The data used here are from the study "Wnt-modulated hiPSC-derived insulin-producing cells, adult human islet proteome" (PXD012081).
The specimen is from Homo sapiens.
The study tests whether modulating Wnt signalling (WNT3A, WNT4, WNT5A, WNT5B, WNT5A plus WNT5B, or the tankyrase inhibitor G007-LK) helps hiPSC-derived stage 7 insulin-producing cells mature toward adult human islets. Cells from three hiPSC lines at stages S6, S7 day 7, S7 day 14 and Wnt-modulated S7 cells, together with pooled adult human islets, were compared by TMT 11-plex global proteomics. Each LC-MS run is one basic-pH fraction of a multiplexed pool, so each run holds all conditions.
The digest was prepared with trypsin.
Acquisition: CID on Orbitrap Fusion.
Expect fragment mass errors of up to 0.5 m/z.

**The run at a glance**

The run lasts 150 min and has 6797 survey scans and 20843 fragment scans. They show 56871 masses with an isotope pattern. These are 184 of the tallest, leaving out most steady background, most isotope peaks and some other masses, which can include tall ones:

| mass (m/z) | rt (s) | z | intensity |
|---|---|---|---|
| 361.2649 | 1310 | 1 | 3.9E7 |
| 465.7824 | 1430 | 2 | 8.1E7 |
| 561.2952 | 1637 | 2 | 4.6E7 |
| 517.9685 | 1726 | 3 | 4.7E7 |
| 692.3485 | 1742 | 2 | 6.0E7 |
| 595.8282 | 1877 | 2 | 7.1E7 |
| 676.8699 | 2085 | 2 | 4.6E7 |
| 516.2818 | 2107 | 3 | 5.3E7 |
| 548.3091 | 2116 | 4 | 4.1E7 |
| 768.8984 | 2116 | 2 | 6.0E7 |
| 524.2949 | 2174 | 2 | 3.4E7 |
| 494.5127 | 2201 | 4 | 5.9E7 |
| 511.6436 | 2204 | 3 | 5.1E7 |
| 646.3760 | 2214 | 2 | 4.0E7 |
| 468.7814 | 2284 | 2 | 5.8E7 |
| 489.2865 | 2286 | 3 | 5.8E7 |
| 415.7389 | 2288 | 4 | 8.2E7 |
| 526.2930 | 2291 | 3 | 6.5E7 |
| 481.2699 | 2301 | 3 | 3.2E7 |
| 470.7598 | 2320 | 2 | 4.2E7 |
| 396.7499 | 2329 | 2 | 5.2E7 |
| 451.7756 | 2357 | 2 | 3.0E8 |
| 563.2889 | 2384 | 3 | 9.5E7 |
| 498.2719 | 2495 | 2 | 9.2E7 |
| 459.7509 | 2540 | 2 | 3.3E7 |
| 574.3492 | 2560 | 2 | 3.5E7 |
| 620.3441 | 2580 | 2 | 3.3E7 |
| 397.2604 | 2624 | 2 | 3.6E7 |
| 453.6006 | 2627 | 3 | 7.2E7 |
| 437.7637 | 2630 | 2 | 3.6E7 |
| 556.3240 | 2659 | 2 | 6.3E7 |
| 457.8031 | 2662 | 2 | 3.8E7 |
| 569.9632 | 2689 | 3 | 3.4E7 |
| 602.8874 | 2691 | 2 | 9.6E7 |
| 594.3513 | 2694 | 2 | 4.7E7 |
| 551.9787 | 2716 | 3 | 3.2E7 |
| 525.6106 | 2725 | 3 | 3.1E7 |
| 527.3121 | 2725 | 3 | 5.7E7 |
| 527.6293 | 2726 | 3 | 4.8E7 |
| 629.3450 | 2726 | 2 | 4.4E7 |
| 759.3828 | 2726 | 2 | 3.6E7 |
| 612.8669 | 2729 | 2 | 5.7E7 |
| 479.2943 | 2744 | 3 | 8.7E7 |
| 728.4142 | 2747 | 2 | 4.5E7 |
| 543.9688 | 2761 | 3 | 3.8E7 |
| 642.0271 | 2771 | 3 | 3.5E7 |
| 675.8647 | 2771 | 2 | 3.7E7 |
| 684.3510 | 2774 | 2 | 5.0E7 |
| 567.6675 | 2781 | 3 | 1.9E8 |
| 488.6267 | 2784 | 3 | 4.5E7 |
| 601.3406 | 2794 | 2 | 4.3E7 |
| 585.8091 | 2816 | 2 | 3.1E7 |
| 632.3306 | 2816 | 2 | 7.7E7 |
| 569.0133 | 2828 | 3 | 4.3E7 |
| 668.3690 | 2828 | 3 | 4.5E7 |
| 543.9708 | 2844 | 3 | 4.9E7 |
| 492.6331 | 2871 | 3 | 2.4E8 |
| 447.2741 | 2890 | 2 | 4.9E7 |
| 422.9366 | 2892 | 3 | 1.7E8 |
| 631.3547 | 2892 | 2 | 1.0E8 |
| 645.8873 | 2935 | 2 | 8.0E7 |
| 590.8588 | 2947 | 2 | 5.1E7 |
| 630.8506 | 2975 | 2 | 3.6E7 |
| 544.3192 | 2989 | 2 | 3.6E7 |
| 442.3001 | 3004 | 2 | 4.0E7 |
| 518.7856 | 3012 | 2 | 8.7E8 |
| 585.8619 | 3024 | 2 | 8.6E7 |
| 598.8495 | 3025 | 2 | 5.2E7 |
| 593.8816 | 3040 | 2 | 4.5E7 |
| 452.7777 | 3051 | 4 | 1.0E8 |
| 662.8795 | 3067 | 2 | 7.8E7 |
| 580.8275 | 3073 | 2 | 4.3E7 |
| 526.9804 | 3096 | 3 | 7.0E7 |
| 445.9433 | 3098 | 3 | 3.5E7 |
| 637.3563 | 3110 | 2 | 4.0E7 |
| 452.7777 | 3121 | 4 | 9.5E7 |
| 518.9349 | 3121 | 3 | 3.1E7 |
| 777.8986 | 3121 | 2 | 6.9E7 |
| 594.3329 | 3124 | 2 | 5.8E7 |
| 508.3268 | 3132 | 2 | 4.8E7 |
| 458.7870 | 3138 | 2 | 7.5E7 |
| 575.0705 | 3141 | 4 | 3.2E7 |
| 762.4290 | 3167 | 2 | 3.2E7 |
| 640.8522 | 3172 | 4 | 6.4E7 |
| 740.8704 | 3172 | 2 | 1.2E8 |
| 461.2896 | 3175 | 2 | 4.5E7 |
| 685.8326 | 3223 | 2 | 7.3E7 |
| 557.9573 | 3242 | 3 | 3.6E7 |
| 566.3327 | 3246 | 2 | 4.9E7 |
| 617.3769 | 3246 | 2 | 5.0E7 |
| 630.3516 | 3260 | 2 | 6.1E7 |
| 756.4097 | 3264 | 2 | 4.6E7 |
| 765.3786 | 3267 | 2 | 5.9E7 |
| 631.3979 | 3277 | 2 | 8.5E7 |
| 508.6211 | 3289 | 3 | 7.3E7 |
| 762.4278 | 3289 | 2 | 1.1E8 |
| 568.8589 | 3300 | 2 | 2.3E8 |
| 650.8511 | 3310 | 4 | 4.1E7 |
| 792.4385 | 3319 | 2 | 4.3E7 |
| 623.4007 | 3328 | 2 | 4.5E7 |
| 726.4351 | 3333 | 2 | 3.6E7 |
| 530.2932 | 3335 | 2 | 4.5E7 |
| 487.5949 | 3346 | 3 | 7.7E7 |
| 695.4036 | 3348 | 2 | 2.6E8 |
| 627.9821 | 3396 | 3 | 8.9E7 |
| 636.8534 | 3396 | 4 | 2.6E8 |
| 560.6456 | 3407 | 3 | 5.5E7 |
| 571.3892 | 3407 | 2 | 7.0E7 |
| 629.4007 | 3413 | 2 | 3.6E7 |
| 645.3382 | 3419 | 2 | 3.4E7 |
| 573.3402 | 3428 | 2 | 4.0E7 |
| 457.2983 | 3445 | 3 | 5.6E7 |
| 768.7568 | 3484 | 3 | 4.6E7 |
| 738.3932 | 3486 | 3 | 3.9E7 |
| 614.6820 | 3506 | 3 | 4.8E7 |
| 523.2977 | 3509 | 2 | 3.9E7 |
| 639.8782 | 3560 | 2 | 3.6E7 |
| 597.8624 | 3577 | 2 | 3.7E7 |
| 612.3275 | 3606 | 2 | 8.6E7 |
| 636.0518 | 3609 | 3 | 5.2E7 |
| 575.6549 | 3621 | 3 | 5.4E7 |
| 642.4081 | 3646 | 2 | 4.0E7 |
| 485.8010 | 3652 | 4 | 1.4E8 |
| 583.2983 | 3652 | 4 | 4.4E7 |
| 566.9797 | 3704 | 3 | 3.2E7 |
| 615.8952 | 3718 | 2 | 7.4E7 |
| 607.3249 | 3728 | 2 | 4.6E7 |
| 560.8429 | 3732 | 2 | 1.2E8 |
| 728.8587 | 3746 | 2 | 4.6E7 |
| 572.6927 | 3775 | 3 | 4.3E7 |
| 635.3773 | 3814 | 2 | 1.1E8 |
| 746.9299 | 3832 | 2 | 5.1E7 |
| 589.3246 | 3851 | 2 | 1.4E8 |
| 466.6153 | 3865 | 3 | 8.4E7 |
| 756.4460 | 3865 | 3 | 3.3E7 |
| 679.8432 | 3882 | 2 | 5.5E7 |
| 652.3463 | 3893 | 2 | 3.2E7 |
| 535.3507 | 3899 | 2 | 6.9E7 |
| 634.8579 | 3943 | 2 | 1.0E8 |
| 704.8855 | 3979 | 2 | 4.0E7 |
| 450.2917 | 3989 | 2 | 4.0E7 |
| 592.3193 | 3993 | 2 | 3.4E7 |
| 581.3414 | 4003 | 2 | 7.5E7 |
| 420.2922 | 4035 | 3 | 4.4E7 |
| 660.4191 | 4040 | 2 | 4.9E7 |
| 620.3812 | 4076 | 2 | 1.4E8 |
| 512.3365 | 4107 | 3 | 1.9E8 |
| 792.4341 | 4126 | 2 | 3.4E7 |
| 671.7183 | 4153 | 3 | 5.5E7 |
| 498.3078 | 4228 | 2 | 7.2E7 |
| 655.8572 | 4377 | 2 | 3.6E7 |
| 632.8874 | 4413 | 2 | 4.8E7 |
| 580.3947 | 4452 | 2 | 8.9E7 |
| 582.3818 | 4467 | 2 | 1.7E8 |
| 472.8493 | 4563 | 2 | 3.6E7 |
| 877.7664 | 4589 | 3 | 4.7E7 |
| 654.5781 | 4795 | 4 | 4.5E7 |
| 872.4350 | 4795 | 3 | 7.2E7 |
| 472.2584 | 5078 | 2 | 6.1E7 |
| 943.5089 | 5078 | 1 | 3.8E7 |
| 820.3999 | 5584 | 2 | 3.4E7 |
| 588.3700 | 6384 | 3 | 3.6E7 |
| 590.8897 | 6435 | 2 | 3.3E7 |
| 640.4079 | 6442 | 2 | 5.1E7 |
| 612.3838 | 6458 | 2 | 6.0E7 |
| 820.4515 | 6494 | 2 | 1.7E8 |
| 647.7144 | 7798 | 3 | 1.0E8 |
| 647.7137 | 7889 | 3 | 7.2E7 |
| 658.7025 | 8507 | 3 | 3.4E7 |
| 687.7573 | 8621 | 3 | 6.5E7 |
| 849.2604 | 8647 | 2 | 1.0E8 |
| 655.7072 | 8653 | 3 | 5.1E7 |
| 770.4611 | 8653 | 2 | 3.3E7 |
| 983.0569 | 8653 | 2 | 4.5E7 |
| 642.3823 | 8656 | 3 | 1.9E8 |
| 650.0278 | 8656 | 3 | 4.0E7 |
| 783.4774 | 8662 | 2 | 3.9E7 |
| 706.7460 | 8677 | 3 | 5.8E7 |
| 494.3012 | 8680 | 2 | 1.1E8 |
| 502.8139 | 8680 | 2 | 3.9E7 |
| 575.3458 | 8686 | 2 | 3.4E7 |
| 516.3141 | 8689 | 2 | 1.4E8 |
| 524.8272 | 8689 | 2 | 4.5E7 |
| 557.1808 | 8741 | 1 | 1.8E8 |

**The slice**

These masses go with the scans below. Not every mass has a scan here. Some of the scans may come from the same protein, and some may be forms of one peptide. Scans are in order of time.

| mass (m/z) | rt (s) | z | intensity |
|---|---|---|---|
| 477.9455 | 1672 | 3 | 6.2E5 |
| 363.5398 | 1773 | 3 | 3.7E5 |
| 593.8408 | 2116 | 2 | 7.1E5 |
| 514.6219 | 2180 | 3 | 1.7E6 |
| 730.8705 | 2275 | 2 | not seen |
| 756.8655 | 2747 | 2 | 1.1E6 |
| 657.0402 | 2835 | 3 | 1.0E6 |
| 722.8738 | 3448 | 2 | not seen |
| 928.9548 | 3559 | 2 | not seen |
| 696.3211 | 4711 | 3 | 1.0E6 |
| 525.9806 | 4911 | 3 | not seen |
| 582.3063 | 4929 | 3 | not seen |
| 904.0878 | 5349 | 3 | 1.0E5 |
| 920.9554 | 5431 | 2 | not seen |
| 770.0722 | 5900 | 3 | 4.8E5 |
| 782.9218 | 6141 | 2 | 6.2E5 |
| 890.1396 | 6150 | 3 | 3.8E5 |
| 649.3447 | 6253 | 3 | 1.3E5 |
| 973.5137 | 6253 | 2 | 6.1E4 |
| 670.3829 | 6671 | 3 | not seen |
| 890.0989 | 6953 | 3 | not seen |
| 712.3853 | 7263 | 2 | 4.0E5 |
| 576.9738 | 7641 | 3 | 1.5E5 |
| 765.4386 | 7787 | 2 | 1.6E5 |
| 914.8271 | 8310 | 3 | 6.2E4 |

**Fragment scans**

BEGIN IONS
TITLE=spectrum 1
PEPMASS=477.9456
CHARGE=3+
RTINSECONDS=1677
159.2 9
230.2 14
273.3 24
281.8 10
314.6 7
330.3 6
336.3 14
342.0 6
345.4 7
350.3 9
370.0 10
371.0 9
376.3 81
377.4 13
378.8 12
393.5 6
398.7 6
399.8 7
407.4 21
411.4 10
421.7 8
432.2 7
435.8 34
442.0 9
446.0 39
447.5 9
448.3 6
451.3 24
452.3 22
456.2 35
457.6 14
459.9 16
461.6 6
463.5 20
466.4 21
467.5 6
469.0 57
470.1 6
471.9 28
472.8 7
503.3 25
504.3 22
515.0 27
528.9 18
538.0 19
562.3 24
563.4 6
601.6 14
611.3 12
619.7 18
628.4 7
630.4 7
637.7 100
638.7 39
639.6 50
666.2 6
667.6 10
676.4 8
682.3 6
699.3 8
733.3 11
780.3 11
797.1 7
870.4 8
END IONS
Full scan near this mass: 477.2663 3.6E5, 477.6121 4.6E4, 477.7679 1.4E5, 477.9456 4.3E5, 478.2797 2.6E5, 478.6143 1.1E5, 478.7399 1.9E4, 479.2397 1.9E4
Assignments:
376.3: y1+
562.3: y2+
281.8: y2++
619.7: y3+
676.4: y4+
733.3: y5+
628.4: b5+
314.6: b5++
699.3: b6+
350.3: b6++
378.8: b7++
407.4: b8++
870.4: b9+
435.8: b9++
528.9: b10++
370.0: b7-H2O++
159.2: W immonium
377.4: y1+ iso1
563.4: y2+ iso1
Putative peptide: (tmt)-RGGAGAGGGWK(tmt) (confident, 99%)
From: Golgi apparatus protein 1 (GLG1, Q92896)

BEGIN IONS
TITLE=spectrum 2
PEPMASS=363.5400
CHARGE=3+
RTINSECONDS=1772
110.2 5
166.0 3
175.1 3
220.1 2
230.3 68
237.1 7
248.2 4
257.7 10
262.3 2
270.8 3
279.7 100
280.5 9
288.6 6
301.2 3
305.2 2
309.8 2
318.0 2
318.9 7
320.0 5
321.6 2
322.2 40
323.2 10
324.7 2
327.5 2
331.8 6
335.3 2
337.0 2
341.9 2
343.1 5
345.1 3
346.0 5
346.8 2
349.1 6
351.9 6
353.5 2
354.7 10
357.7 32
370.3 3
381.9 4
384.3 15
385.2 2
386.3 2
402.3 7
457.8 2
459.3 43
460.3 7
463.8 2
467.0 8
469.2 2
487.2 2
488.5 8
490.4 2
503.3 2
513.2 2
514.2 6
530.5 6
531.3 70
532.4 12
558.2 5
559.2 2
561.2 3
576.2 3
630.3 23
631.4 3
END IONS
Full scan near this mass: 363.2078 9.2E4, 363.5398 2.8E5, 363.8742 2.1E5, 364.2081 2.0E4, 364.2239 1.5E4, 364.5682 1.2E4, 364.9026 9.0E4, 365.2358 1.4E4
Assignments:
175.1: y1+
322.2: y2+
459.3: y3+
279.7: y4++
301.2: b1+
402.3: b2+
531.3: b3+
630.3: b4+
457.8: b6++
503.3: a3+
230.3: y3++ or y5+++
384.3: b2-H2O+ or b5++
357.7: parent-H2O+++
460.3: y3+ iso1
532.4: b3+ iso1
631.4: b4+ iso1
Putative peptide: (tmt)-ATEVHFR (confident, 99%)
From: Bone morphogenetic protein 7 (BMP7, P18075)

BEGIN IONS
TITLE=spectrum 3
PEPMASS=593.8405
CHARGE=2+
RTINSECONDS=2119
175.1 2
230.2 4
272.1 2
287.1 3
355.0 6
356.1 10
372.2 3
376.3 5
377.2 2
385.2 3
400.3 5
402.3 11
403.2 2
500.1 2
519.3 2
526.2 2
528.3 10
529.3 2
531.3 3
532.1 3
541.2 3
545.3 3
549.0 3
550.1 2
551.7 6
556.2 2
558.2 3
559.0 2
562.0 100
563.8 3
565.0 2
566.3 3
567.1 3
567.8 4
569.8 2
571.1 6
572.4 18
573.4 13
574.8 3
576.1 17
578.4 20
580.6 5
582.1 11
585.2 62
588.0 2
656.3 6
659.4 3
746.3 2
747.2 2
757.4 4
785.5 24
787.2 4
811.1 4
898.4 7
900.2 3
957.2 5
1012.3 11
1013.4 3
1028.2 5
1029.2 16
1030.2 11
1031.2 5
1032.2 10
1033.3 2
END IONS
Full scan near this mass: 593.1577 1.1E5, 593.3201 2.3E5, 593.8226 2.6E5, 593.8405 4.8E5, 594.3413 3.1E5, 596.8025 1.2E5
Assignments:
175.1: y1+
402.3: y3+
531.3: y4+
659.4: y5+
787.2: y6+
287.1: b1+
400.3: b2+
528.3: b3+
656.3: b4+
785.5: b5+
898.4: b6+
1012.3: b7+
272.1: y2-NH3+
372.2: a2+
757.4: a5+
585.2: parent-H2O++
403.2: y3+ iso1
529.3: b3+ iso1
1013.4: b7+ iso1
Putative peptide: (tmt)-GLQQELNR (confident, 99%)
From: Phospholipase DDHD1 (DDHD1, Q8NEL9)

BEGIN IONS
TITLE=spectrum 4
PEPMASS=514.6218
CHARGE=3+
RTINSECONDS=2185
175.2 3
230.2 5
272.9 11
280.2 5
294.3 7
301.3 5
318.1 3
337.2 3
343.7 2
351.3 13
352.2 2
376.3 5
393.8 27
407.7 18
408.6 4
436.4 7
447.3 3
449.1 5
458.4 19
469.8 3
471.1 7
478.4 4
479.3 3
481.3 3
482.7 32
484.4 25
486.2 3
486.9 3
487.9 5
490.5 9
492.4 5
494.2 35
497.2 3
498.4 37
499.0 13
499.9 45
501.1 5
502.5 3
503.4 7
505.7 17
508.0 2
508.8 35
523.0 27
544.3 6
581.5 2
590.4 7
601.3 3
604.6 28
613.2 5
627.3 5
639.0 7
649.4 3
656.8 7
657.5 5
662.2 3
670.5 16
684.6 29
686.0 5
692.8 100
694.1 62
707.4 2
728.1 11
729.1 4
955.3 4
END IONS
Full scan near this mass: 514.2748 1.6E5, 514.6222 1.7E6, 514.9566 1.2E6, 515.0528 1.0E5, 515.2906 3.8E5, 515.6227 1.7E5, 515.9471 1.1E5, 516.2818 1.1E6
Assignments:
175.2: y1+
498.4: y3+
627.3: y4+
728.1: y5+
955.3: y7+
478.4: y7++
351.3: b2++
407.7: b3++
458.4: b4++
523.0: b5++
604.6: b6++
684.6: b7++
508.8: parent-H2O+++
729.1: y5+ iso1
Putative peptide: (tmt)-K(tmt)NITEYC(cam)R (confident, 99%)
From: ATP-dependent DNA helicase Q1 (RECQL, P46063)

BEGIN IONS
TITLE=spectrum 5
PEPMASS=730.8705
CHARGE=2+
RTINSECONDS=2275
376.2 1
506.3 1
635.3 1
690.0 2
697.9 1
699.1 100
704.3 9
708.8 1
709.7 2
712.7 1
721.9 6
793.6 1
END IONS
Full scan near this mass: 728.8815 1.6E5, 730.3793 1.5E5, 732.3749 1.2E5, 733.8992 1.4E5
Assignments:
376.2: y1+
704.3: b4-H2O+
721.9: parent-H2O++
Putative peptide: (tmt)-FEESM(ox)SEK(tmt) (probable, 90%)
From: Golgi apparatus protein 1 (GLG1, Q92896)

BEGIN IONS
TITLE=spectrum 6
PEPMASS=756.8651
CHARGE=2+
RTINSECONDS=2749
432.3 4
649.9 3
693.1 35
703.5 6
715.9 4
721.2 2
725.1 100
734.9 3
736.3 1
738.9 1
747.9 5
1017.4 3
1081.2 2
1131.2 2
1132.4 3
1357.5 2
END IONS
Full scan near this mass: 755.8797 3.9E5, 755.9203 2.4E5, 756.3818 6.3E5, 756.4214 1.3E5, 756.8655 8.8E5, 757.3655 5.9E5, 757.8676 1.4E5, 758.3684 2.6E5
Assignments:
432.3: y4+
747.9: parent-H2O++
Putative peptide: (tmt)-M(ox)SEIM(ox)IDAEGR (possible, 60%); something unlisted (possible, 40%)
From: Dipeptidyl peptidase 8 (DPP8, Q6V1X1), if the peptide is right

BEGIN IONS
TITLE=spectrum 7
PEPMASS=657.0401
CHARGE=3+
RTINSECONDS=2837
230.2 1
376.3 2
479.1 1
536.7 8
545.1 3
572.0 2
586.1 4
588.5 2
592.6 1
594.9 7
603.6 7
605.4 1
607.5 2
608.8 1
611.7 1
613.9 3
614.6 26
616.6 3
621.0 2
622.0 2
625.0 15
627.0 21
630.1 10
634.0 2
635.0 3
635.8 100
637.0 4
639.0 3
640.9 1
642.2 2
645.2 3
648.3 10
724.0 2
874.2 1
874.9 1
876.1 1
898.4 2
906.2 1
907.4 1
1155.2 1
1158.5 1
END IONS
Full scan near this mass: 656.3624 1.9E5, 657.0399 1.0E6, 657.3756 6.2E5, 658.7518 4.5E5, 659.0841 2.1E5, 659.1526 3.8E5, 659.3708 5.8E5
Assignments:
635.8: y8++
536.7: b5++
586.1: b6++
Putative peptide: (tmt)-K(tmt)LQQDVM(ox)EM(ox)K(tmt) (probable, 90%)
From: Kinesin-like protein KIF21A (KIF21A, Q7Z4S6)

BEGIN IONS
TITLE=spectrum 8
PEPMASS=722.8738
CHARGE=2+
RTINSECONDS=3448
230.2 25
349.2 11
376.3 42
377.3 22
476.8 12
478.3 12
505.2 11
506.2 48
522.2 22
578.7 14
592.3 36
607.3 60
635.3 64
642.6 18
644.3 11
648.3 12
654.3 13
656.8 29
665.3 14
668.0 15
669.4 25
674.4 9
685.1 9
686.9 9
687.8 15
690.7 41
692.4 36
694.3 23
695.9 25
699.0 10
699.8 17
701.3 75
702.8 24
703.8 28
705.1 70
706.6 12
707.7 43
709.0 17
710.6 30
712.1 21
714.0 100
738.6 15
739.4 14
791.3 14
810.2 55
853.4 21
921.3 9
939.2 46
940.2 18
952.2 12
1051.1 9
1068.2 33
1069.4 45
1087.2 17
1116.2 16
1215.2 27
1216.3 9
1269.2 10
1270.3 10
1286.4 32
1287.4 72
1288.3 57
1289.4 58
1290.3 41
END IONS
Assignments:
376.3: y1+
505.2: y2+
592.3: y3+
810.2: y5+
939.2: y6+
1068.2: y7+
506.2: b2+
635.3: b3+
853.4: b5+
1069.4: b7+
921.3: y6-H2O+
349.2: a1+
478.3: a2+
607.3: a3+
714.0: parent-H2O++
Putative peptide: (tmt)-FEESMSEK(tmt) (confident, 98%)
From: Golgi apparatus protein 1 (GLG1, Q92896)

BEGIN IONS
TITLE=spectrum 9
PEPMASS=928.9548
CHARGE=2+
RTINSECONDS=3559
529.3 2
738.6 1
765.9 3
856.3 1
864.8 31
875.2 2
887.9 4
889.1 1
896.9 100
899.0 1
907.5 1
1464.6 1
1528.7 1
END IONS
Assignments:
529.3: b3+
Putative peptide: (tmt)-VAETM(ox)C(cam)YAYM(ox)K(tmt) (possible, 60%); something unlisted (possible, 40%)
From: UDP-glucuronic acid decarboxylase 1 (UXS1, Q8NBZ7), if the peptide is right

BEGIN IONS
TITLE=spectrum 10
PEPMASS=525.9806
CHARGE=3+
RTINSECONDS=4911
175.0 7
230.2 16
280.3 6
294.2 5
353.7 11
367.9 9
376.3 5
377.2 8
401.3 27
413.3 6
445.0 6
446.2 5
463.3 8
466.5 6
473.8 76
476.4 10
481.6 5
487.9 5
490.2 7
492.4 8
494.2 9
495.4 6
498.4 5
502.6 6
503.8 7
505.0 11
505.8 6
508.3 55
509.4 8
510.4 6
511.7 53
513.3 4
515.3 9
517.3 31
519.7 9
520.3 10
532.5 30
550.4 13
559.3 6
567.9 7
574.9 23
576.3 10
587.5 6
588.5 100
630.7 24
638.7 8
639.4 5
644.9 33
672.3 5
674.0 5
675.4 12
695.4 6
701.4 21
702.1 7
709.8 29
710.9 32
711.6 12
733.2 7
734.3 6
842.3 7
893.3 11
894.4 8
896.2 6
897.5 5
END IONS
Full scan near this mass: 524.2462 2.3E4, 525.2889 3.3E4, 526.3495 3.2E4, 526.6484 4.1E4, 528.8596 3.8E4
Assignments:
175.0: y1+
401.3: y3+
842.3: y7+
587.5: b1+
367.9: b2++
473.8: b4++
588.5: b6++
644.9: b7++
701.4: b8++
520.3: parent-H2O+++
Putative peptide: (tmt)-K(tmt)FPDNDLLR (likely, 70%); something unlisted (unlikely, 30%)
From: Lysine-specific demethylase 5B (KDM5B, Q9UGL1), if the peptide is right

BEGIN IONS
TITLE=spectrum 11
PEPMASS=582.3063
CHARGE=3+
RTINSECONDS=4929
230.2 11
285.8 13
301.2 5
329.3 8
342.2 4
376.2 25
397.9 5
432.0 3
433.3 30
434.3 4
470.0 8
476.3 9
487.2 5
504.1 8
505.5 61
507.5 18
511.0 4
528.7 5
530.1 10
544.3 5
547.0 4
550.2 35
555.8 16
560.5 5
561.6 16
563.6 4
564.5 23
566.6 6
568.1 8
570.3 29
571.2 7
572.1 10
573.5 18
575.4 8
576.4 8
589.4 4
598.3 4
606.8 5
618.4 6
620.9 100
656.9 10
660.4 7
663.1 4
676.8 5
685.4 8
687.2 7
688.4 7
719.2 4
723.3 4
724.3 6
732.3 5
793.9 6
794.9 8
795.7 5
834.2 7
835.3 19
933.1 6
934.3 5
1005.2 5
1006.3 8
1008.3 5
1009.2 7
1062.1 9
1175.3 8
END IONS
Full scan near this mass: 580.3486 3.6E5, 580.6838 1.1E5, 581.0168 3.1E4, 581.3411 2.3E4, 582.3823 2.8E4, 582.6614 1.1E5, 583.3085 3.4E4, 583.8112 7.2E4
Assignments:
376.2: y1+
505.5: y2+
618.4: y3+
732.3: y4+
572.1: b3+
719.2: b4+
433.3: b5++
507.5: b6++
564.5: b7++
620.9: b8++
685.4: b9++
487.2: y2-H2O+
544.3: a3+
Putative peptide: (tmt)-NVEM(ox)FM(ox)NIEK(tmt) (confident, 99%)
From: SWI/SNF complex subunit SMARCC1 (SMARCC1, Q92922)

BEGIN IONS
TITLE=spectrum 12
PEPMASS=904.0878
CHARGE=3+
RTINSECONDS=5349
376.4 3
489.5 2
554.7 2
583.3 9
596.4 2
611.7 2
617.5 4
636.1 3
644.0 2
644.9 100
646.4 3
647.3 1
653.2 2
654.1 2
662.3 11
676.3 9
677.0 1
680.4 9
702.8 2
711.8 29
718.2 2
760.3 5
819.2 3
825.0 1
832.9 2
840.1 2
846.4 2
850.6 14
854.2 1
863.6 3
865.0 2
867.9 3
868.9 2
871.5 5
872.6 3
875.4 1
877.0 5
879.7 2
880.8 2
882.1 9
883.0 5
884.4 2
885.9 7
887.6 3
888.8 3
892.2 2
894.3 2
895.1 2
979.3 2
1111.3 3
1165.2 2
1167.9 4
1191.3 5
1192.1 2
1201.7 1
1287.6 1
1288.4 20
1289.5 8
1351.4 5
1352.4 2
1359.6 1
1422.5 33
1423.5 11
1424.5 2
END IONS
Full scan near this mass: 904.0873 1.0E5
Assignments:
819.2: y5+
1191.3: y8+
1288.4: y9+
644.9: y9++
1359.6: y10+
680.4: y10++
1165.2: b7+
583.3: b7++
1351.4: b8+
676.3: b8++
1422.5: b9+
711.8: b9++
760.3: b10++
1111.3: b16++
1167.9: b17++
662.3: a3+
1192.1: y8+ iso1
1289.5: y9+ iso1
1352.4: b8+ iso1
1423.5: b9+ iso1
Putative peptide: (tmt)-HC(cam)YC(cam)EEGWAPPDC(cam)TTQLK(tmt) (confident, 99%)
From: Disintegrin and metalloproteinase domain-containing protein 15 (ADAM15, Q13444)

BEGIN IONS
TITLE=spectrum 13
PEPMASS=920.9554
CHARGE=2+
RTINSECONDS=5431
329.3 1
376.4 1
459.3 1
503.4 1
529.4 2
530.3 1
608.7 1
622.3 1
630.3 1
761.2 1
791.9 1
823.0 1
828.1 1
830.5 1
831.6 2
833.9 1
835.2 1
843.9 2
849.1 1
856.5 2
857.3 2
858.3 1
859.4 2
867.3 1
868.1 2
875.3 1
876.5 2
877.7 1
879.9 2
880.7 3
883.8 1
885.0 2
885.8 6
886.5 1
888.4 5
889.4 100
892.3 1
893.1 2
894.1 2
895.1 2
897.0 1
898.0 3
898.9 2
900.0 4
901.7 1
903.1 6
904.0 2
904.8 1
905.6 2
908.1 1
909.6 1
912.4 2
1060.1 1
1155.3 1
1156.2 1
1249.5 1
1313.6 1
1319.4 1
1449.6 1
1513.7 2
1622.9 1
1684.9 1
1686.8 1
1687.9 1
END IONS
Assignments:
529.4: b3+
Putative peptide: (tmt)-VAETMC(cam)YAYM(ox)K(tmt) (likely, 70%); (tmt)-VAETM(ox)C(cam)YAYMK(tmt) (unlikely, 20%)
The site of the modification is ambiguous.
From: UDP-glucuronic acid decarboxylase 1 (UXS1, Q8NBZ7)

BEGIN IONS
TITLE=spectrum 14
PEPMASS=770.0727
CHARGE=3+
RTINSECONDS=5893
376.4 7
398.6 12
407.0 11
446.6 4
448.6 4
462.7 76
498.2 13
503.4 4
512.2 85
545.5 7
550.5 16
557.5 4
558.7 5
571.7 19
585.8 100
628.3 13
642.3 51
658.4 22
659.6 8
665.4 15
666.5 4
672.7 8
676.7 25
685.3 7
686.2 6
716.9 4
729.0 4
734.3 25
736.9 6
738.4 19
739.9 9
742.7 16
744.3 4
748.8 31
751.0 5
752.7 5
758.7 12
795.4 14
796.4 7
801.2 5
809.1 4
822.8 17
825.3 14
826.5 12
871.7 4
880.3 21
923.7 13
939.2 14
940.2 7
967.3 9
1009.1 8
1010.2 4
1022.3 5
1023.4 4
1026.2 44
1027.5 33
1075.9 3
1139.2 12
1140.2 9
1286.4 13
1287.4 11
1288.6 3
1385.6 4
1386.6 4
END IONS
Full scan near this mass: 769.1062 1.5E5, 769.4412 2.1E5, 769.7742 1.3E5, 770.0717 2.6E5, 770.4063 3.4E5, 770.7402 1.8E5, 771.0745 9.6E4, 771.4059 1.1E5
Assignments:
550.5: y3+
665.4: y4+
825.3: y5+
939.2: y6+
1026.2: y7+
1286.4: y9+
1385.6: y10+
658.4: b4+
795.4: b5+
398.6: b5++
462.7: b6++
1022.3: b7+
512.2: b7++
585.8: b8++
642.3: b9++
685.3: b10++
742.7: b11++
822.8: b12++
880.3: b13++
967.3: b15++
923.7: b14++ or b6+
666.5: y4+ iso1
796.4: b5+ iso1
940.2: y6+ iso1
1287.4: y9+ iso1
1386.6: y10+ iso1
Putative peptide: (tmt)-SEVLHQVFISNC(cam)DSSK(tmt) (confident, 99%)
From: N-acetylgalactosaminyltransferase 7 (GALNT7, Q86SF2)

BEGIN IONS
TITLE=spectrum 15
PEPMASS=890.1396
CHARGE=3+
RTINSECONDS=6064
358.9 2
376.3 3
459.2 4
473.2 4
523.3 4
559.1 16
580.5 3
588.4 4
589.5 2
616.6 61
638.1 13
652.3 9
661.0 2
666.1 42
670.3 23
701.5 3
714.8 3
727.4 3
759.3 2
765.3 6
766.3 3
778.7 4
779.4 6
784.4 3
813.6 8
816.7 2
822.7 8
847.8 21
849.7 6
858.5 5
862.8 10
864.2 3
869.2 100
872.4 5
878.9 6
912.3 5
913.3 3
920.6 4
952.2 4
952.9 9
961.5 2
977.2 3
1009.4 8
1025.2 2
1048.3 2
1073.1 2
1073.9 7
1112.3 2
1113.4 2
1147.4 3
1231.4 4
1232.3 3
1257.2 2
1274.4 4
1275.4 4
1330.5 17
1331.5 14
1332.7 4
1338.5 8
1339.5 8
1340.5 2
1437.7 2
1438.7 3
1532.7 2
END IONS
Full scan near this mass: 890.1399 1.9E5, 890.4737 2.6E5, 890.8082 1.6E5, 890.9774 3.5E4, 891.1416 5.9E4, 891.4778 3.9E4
Assignments:
376.3: y1+
523.3: y2+
652.3: y3+
765.3: y4+
912.3: y5+
1338.5: y9+
670.3: y9++
1437.7: y10+
862.8: y13++
1231.4: b7+
616.6: b7++
1330.5: b8+
666.1: b8++
878.9: b12++
952.9: b13++
813.6: b11-H2O++
559.1: b6++ or a1+
766.3: y4+ iso1
913.3: y5+ iso1
1232.3: b7+ iso1
1331.5: b8+ iso1
1339.5: y9+ iso1
Putative peptide: (tmt)-K(tmt)EVEGDDVPESIM(ox)LEM(ox)K(tmt) (confident, 99%)
From: Heterogeneous nuclear ribonucleoprotein U-like protein 2 (HNRNPUL2, Q1KMD3)

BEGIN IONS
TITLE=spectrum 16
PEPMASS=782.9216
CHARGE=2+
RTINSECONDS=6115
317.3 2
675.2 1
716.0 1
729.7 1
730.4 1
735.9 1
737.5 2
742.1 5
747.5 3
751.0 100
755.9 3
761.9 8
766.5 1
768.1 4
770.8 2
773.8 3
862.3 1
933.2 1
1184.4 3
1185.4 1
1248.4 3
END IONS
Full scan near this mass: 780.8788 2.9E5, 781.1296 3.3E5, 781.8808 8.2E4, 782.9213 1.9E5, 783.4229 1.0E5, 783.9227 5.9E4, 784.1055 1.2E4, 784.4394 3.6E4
Assignments:
1248.4: y12+
317.3: b1+
742.1: b6-H2O+
773.8: parent-H2O++
Putative peptide: (tmt)-SPAM(ox)AGGLFAIER (probable, 90%)
From: N-acetylgalactosaminyltransferase 7 (GALNT7, Q86SF2)

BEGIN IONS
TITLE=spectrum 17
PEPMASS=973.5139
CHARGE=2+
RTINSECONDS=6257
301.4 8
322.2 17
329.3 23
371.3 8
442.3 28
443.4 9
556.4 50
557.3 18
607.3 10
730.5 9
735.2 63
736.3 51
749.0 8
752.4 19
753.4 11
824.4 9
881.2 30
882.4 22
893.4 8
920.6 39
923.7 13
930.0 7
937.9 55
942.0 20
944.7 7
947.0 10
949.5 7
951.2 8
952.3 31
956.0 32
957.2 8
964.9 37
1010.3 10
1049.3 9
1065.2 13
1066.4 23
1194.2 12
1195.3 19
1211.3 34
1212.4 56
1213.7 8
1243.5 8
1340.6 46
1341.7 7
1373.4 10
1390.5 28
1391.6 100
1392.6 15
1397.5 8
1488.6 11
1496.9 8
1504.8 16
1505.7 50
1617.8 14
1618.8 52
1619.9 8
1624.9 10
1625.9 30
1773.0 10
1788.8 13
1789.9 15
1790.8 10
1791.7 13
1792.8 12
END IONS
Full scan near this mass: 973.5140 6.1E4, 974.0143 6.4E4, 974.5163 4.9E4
Assignments:
322.2: y2+
735.2: y6+
1065.2: y9+
1390.5: y12+
1504.8: y13+
1617.8: y14+
329.3: b1+
442.3: b2+
556.4: b3+
752.4: b5+
881.2: b6+
1211.3: b9+
1624.9: b13+
301.4: a1+
964.9: parent-H2O++
443.4: b2+ iso1
557.3: b3+ iso1
753.4: b5+ iso1
Putative peptide: (tmt)-VINPVEQSDANVEFR (confident, 99%)
From: Protein prune homolog 2 (PRUNE2, Q8WUY3)

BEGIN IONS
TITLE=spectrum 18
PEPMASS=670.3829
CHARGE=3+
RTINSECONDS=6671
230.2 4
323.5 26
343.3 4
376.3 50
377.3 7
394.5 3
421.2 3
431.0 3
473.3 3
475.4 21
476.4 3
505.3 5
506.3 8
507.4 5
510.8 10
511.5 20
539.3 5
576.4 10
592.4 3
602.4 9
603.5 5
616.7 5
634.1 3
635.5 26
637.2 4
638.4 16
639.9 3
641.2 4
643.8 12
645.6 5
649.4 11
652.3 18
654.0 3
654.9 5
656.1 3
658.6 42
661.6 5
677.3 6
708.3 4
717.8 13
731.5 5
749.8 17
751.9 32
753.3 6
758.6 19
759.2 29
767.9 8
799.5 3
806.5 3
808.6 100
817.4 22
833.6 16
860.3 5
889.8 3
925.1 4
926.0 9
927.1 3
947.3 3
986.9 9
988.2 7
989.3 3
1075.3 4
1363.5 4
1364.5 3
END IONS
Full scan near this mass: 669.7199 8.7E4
Assignments:
376.3: y1+
475.4: y2+
576.4: y3+
677.3: y4+
806.5: y5+
639.9: y9++
731.5: b4+
860.3: b5+
602.4: b8++
717.8: b10++
767.9: b11++
759.2: b11-H2O++
808.6: b12-H2O++
817.4: b12++ or y12++
476.4: y2+ iso1
Putative peptide: (tmt)-FLLQESQQETTVK(tmt) (confident, 99%)
From: DmX-like protein 2 (DMXL2, Q8TDJ6)

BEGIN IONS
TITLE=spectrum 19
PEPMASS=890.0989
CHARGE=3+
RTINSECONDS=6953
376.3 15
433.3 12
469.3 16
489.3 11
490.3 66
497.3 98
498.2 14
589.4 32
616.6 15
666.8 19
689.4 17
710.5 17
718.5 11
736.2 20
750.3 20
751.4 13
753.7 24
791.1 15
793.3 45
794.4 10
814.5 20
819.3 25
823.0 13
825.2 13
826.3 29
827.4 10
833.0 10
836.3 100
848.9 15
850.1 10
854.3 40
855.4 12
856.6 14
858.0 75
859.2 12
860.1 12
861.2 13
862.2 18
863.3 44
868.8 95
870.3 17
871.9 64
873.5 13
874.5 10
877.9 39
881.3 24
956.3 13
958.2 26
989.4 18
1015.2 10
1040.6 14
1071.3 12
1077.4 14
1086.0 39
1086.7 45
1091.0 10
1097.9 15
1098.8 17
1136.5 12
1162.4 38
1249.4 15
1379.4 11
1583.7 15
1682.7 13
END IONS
Assignments:
376.3: y1+
433.3: y2+
490.3: y3+
589.4: y4+
736.2: y5+
793.3: y6+
956.3: y7+
1071.3: y8+
666.8: y11++
710.5: y12++
753.7: y13++
1086.7: y20++
497.3: b3+
814.5: b6+
1162.4: b10+
1040.6: b19++
469.3: a3+
498.2: b3+ iso1
794.4: y6+ iso1
Putative peptide: (tmt)-GPIPGYGSGFSSGGM(ox)DYGM(ox)VGGK(tmt) (confident, 99%)
From: Trinucleotide repeat-containing gene 6B protein (TNRC6B, Q9UPQ9)

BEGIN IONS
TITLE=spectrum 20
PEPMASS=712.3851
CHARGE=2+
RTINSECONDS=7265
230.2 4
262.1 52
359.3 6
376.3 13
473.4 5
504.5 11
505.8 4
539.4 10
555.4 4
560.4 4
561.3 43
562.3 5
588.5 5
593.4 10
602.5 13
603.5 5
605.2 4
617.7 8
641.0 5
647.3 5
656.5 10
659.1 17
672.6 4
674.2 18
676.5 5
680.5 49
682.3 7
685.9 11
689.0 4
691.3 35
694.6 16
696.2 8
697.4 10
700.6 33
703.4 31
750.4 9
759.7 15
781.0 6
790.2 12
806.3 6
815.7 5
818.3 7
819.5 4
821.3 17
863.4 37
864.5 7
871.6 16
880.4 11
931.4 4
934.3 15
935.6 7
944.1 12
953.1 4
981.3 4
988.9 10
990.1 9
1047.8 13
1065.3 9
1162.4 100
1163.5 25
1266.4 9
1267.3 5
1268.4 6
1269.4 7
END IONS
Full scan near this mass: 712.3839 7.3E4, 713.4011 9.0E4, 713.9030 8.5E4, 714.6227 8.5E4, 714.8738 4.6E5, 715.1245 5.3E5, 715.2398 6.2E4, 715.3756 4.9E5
Assignments:
262.1: y2+
750.4: y6+
863.4: y7+
1065.3: y9+
561.3: b3+
674.2: b4+
821.3: b5+
934.3: b6+
1162.4: b8+
703.4: parent-H2O++
562.3: b3+ iso1
864.5: y7+ iso1
1163.5: b8+ iso1
Putative peptide: (tmt)-ESDLFLLDSR (confident, 99%)
From: Bone morphogenetic protein 7 (BMP7, P18075)

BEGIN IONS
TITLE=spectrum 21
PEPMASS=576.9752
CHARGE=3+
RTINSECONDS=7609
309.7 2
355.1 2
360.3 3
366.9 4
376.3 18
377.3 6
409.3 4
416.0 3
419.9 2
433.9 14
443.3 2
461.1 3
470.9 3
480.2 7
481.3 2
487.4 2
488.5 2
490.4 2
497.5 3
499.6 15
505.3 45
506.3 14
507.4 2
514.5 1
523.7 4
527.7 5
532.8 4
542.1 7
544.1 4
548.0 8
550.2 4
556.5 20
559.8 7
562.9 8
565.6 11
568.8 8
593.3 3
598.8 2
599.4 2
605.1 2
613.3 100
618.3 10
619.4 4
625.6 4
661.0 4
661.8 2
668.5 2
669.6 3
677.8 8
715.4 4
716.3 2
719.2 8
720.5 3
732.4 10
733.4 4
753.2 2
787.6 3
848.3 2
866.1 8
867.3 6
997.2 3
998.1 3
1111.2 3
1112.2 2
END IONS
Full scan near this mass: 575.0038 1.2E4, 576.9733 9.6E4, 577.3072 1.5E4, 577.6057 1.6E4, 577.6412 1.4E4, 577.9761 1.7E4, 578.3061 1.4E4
Against scan 11, the neutral mass is about 15.99 Da lighter. Shared peaks include scan 11's b4+, y1+, y2+, y3+ and y4+. Moved by the same mass, divided by the ion's charge: that scan's b6++ to 499.6, b7++ to 556.5, b8++ to 613.3.
Assignments:
376.3: y1+
505.3: y2+
618.3: y3+
732.4: y4+
719.2: b4+
866.1: b5+
433.9: b5++
499.6: b6++
556.5: b7++
613.3: b8++
715.4: y4-NH3+
377.3: y1+ iso1
506.3: y2+ iso1
619.4: y3+ iso1
716.3: y4-NH3+ iso1
733.4: y4+ iso1
Putative peptide: (tmt)-NVEM(ox)FMNIEK(tmt) (confident, 98%)
From: SWI/SNF complex subunit SMARCC1 (SMARCC1, Q92922)

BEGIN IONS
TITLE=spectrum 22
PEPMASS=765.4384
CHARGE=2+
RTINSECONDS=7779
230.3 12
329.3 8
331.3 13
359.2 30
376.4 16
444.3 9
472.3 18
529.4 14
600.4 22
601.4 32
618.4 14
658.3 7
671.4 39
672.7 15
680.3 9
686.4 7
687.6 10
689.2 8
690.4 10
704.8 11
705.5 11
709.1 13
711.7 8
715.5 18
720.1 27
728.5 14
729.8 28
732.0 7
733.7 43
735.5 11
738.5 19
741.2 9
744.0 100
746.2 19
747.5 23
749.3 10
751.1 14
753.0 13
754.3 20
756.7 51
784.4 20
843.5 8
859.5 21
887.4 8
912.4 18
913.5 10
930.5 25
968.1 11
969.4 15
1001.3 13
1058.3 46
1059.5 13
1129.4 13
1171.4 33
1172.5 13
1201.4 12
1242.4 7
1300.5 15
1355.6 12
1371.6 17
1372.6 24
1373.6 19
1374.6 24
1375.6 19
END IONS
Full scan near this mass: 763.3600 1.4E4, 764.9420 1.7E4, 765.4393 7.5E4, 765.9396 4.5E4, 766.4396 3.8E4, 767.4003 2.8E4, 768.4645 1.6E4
Assignments:
618.4: y5+
746.2: y6+
859.5: y7+
930.5: y8+
1001.3: y9+
1058.3: y10+
1171.4: y11+
359.2: b1+
472.3: b2+
529.4: b3+
600.4: b4+
671.4: b5+
784.4: b6+
912.4: b7+
969.4: b8+
1129.4: b9+
1242.4: b10+
1355.6: b11+
331.3: a1+
444.3: a2+
756.7: parent-H2O++
913.5: b7+ iso1
1172.5: y11+ iso1
Putative peptide: (tmt)-ELGAALQGC(cam)LLR (confident, 99%)
From: Non-receptor tyrosine-protein kinase TYK2 (TYK2, P29597)

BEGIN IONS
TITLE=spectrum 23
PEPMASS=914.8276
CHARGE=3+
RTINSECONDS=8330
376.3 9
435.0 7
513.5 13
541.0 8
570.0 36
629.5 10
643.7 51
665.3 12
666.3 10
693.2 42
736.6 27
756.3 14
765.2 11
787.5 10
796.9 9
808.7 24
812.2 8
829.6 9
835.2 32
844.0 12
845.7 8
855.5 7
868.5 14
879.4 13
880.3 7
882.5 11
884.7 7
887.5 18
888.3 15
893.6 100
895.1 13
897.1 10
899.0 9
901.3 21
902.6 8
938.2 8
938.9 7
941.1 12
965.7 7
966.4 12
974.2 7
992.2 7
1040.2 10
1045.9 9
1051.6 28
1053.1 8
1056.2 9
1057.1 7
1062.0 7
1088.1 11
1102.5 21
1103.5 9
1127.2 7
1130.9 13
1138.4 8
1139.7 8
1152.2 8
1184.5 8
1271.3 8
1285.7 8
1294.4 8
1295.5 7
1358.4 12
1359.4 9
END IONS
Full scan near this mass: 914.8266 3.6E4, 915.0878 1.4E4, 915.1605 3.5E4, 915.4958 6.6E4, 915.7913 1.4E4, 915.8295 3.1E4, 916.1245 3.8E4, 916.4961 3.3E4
Assignments:
376.3: y1+
665.3: y3+
812.2: y4+
1056.2: y6+
1127.2: y7+
1271.3: y9+
1358.4: y10+
829.6: b3+
513.5: b5++
570.0: b6++
1285.7: b7+
643.7: b7++
693.2: b8++
736.6: b9++
765.2: b10++
808.7: b11++
844.0: b12++
901.3: b13++
966.4: b14++
1184.5: b17++
835.2: b12-H2O++
1057.1: y6+ iso1
1359.4: y10+ iso1
Putative peptide: (tmt)-LK(tmt)EPVLFVSGSADEM(ox)C(cam)EK(tmt) (confident, 99%)
From: Testis-expressed protein 30 (TEX30, Q5JUR7)

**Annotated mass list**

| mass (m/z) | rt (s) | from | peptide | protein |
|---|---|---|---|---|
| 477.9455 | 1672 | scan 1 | (tmt)-RGGAGAGGGWK(tmt) | GLG1 |
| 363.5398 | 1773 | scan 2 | (tmt)-ATEVHFR | BMP7 |
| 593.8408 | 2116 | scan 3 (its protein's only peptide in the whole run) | (tmt)-GLQQELNR | DDHD1 (rests on one peptide) |
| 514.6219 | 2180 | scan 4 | (tmt)-K(tmt)NITEYC(cam)R | RECQL |
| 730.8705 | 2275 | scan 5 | (tmt)-FEESM(ox)SEK(tmt) | GLG1 |
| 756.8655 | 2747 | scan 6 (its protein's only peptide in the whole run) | (tmt)-M(ox)SEIM(ox)IDAEGR (uncertain) | DPP8, if the peptide is right (rests on one peptide) |
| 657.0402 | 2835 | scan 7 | (tmt)-K(tmt)LQQDVM(ox)EM(ox)K(tmt) | KIF21A |
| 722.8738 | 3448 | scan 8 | (tmt)-FEESMSEK(tmt) | GLG1 |
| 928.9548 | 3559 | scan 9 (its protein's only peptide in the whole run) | (tmt)-VAETM(ox)C(cam)YAYM(ox)K(tmt) (uncertain) | UXS1, if the peptide is right (rests on one peptide) |
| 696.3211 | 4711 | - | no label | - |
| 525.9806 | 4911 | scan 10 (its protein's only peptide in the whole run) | (tmt)-K(tmt)FPDNDLLR (uncertain) | KDM5B, if the peptide is right (rests on one peptide) |
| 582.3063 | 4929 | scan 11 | (tmt)-NVEM(ox)FM(ox)NIEK(tmt) | SMARCC1 |
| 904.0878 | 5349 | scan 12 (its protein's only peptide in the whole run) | (tmt)-HC(cam)YC(cam)EEGWAPPDC(cam)TTQLK(tmt) | ADAM15 (rests on one peptide) |
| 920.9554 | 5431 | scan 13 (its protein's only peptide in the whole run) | (tmt)-VAETMC(cam)YAYM(ox)K(tmt) (site uncertain) | UXS1 (rests on one peptide) |
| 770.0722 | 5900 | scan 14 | (tmt)-SEVLHQVFISNC(cam)DSSK(tmt) | GALNT7 |
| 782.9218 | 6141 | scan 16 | (tmt)-SPAM(ox)AGGLFAIER | GALNT7 |
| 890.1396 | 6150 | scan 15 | (tmt)-K(tmt)EVEGDDVPESIM(ox)LEM(ox)K(tmt) | HNRNPUL2 |
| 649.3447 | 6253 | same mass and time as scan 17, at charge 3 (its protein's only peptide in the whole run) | (tmt)-VINPVEQSDANVEFR | PRUNE2 (rests on one peptide) |
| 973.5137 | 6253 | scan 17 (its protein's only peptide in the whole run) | (tmt)-VINPVEQSDANVEFR | PRUNE2 (rests on one peptide) |
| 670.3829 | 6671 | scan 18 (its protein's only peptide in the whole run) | (tmt)-FLLQESQQETTVK(tmt) | DMXL2 (rests on one peptide) |
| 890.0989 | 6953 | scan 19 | (tmt)-GPIPGYGSGFSSGGM(ox)DYGM(ox)VGGK(tmt) | TNRC6B |
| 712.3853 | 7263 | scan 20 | (tmt)-ESDLFLLDSR | BMP7 |
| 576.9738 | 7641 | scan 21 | (tmt)-NVEM(ox)FMNIEK(tmt) | SMARCC1 |
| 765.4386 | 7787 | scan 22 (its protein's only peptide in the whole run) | (tmt)-ELGAALQGC(cam)LLR | TYK2 (rests on one peptide) |
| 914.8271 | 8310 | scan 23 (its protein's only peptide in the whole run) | (tmt)-LK(tmt)EPVLFVSGSADEM(ox)C(cam)EK(tmt) | TEX30 (rests on one peptide) |

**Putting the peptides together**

- Scans 1, 5 and 8: 2 peptides of Golgi apparatus protein 1 (GLG1, Q92896). These scans cover residues 101-111 and 343-350 of its 1179 residues.
- Scans 2 and 20: 2 peptides of Bone morphogenetic protein 7 (BMP7, P18075). These scans cover residues 205-214 and 283-289 of its 431 residues.
- Scans 14 and 16: 2 peptides of N-acetylgalactosaminyltransferase 7 (GALNT7, Q86SF2). These scans cover residues 384-396 and 629-644 of its 657 residues.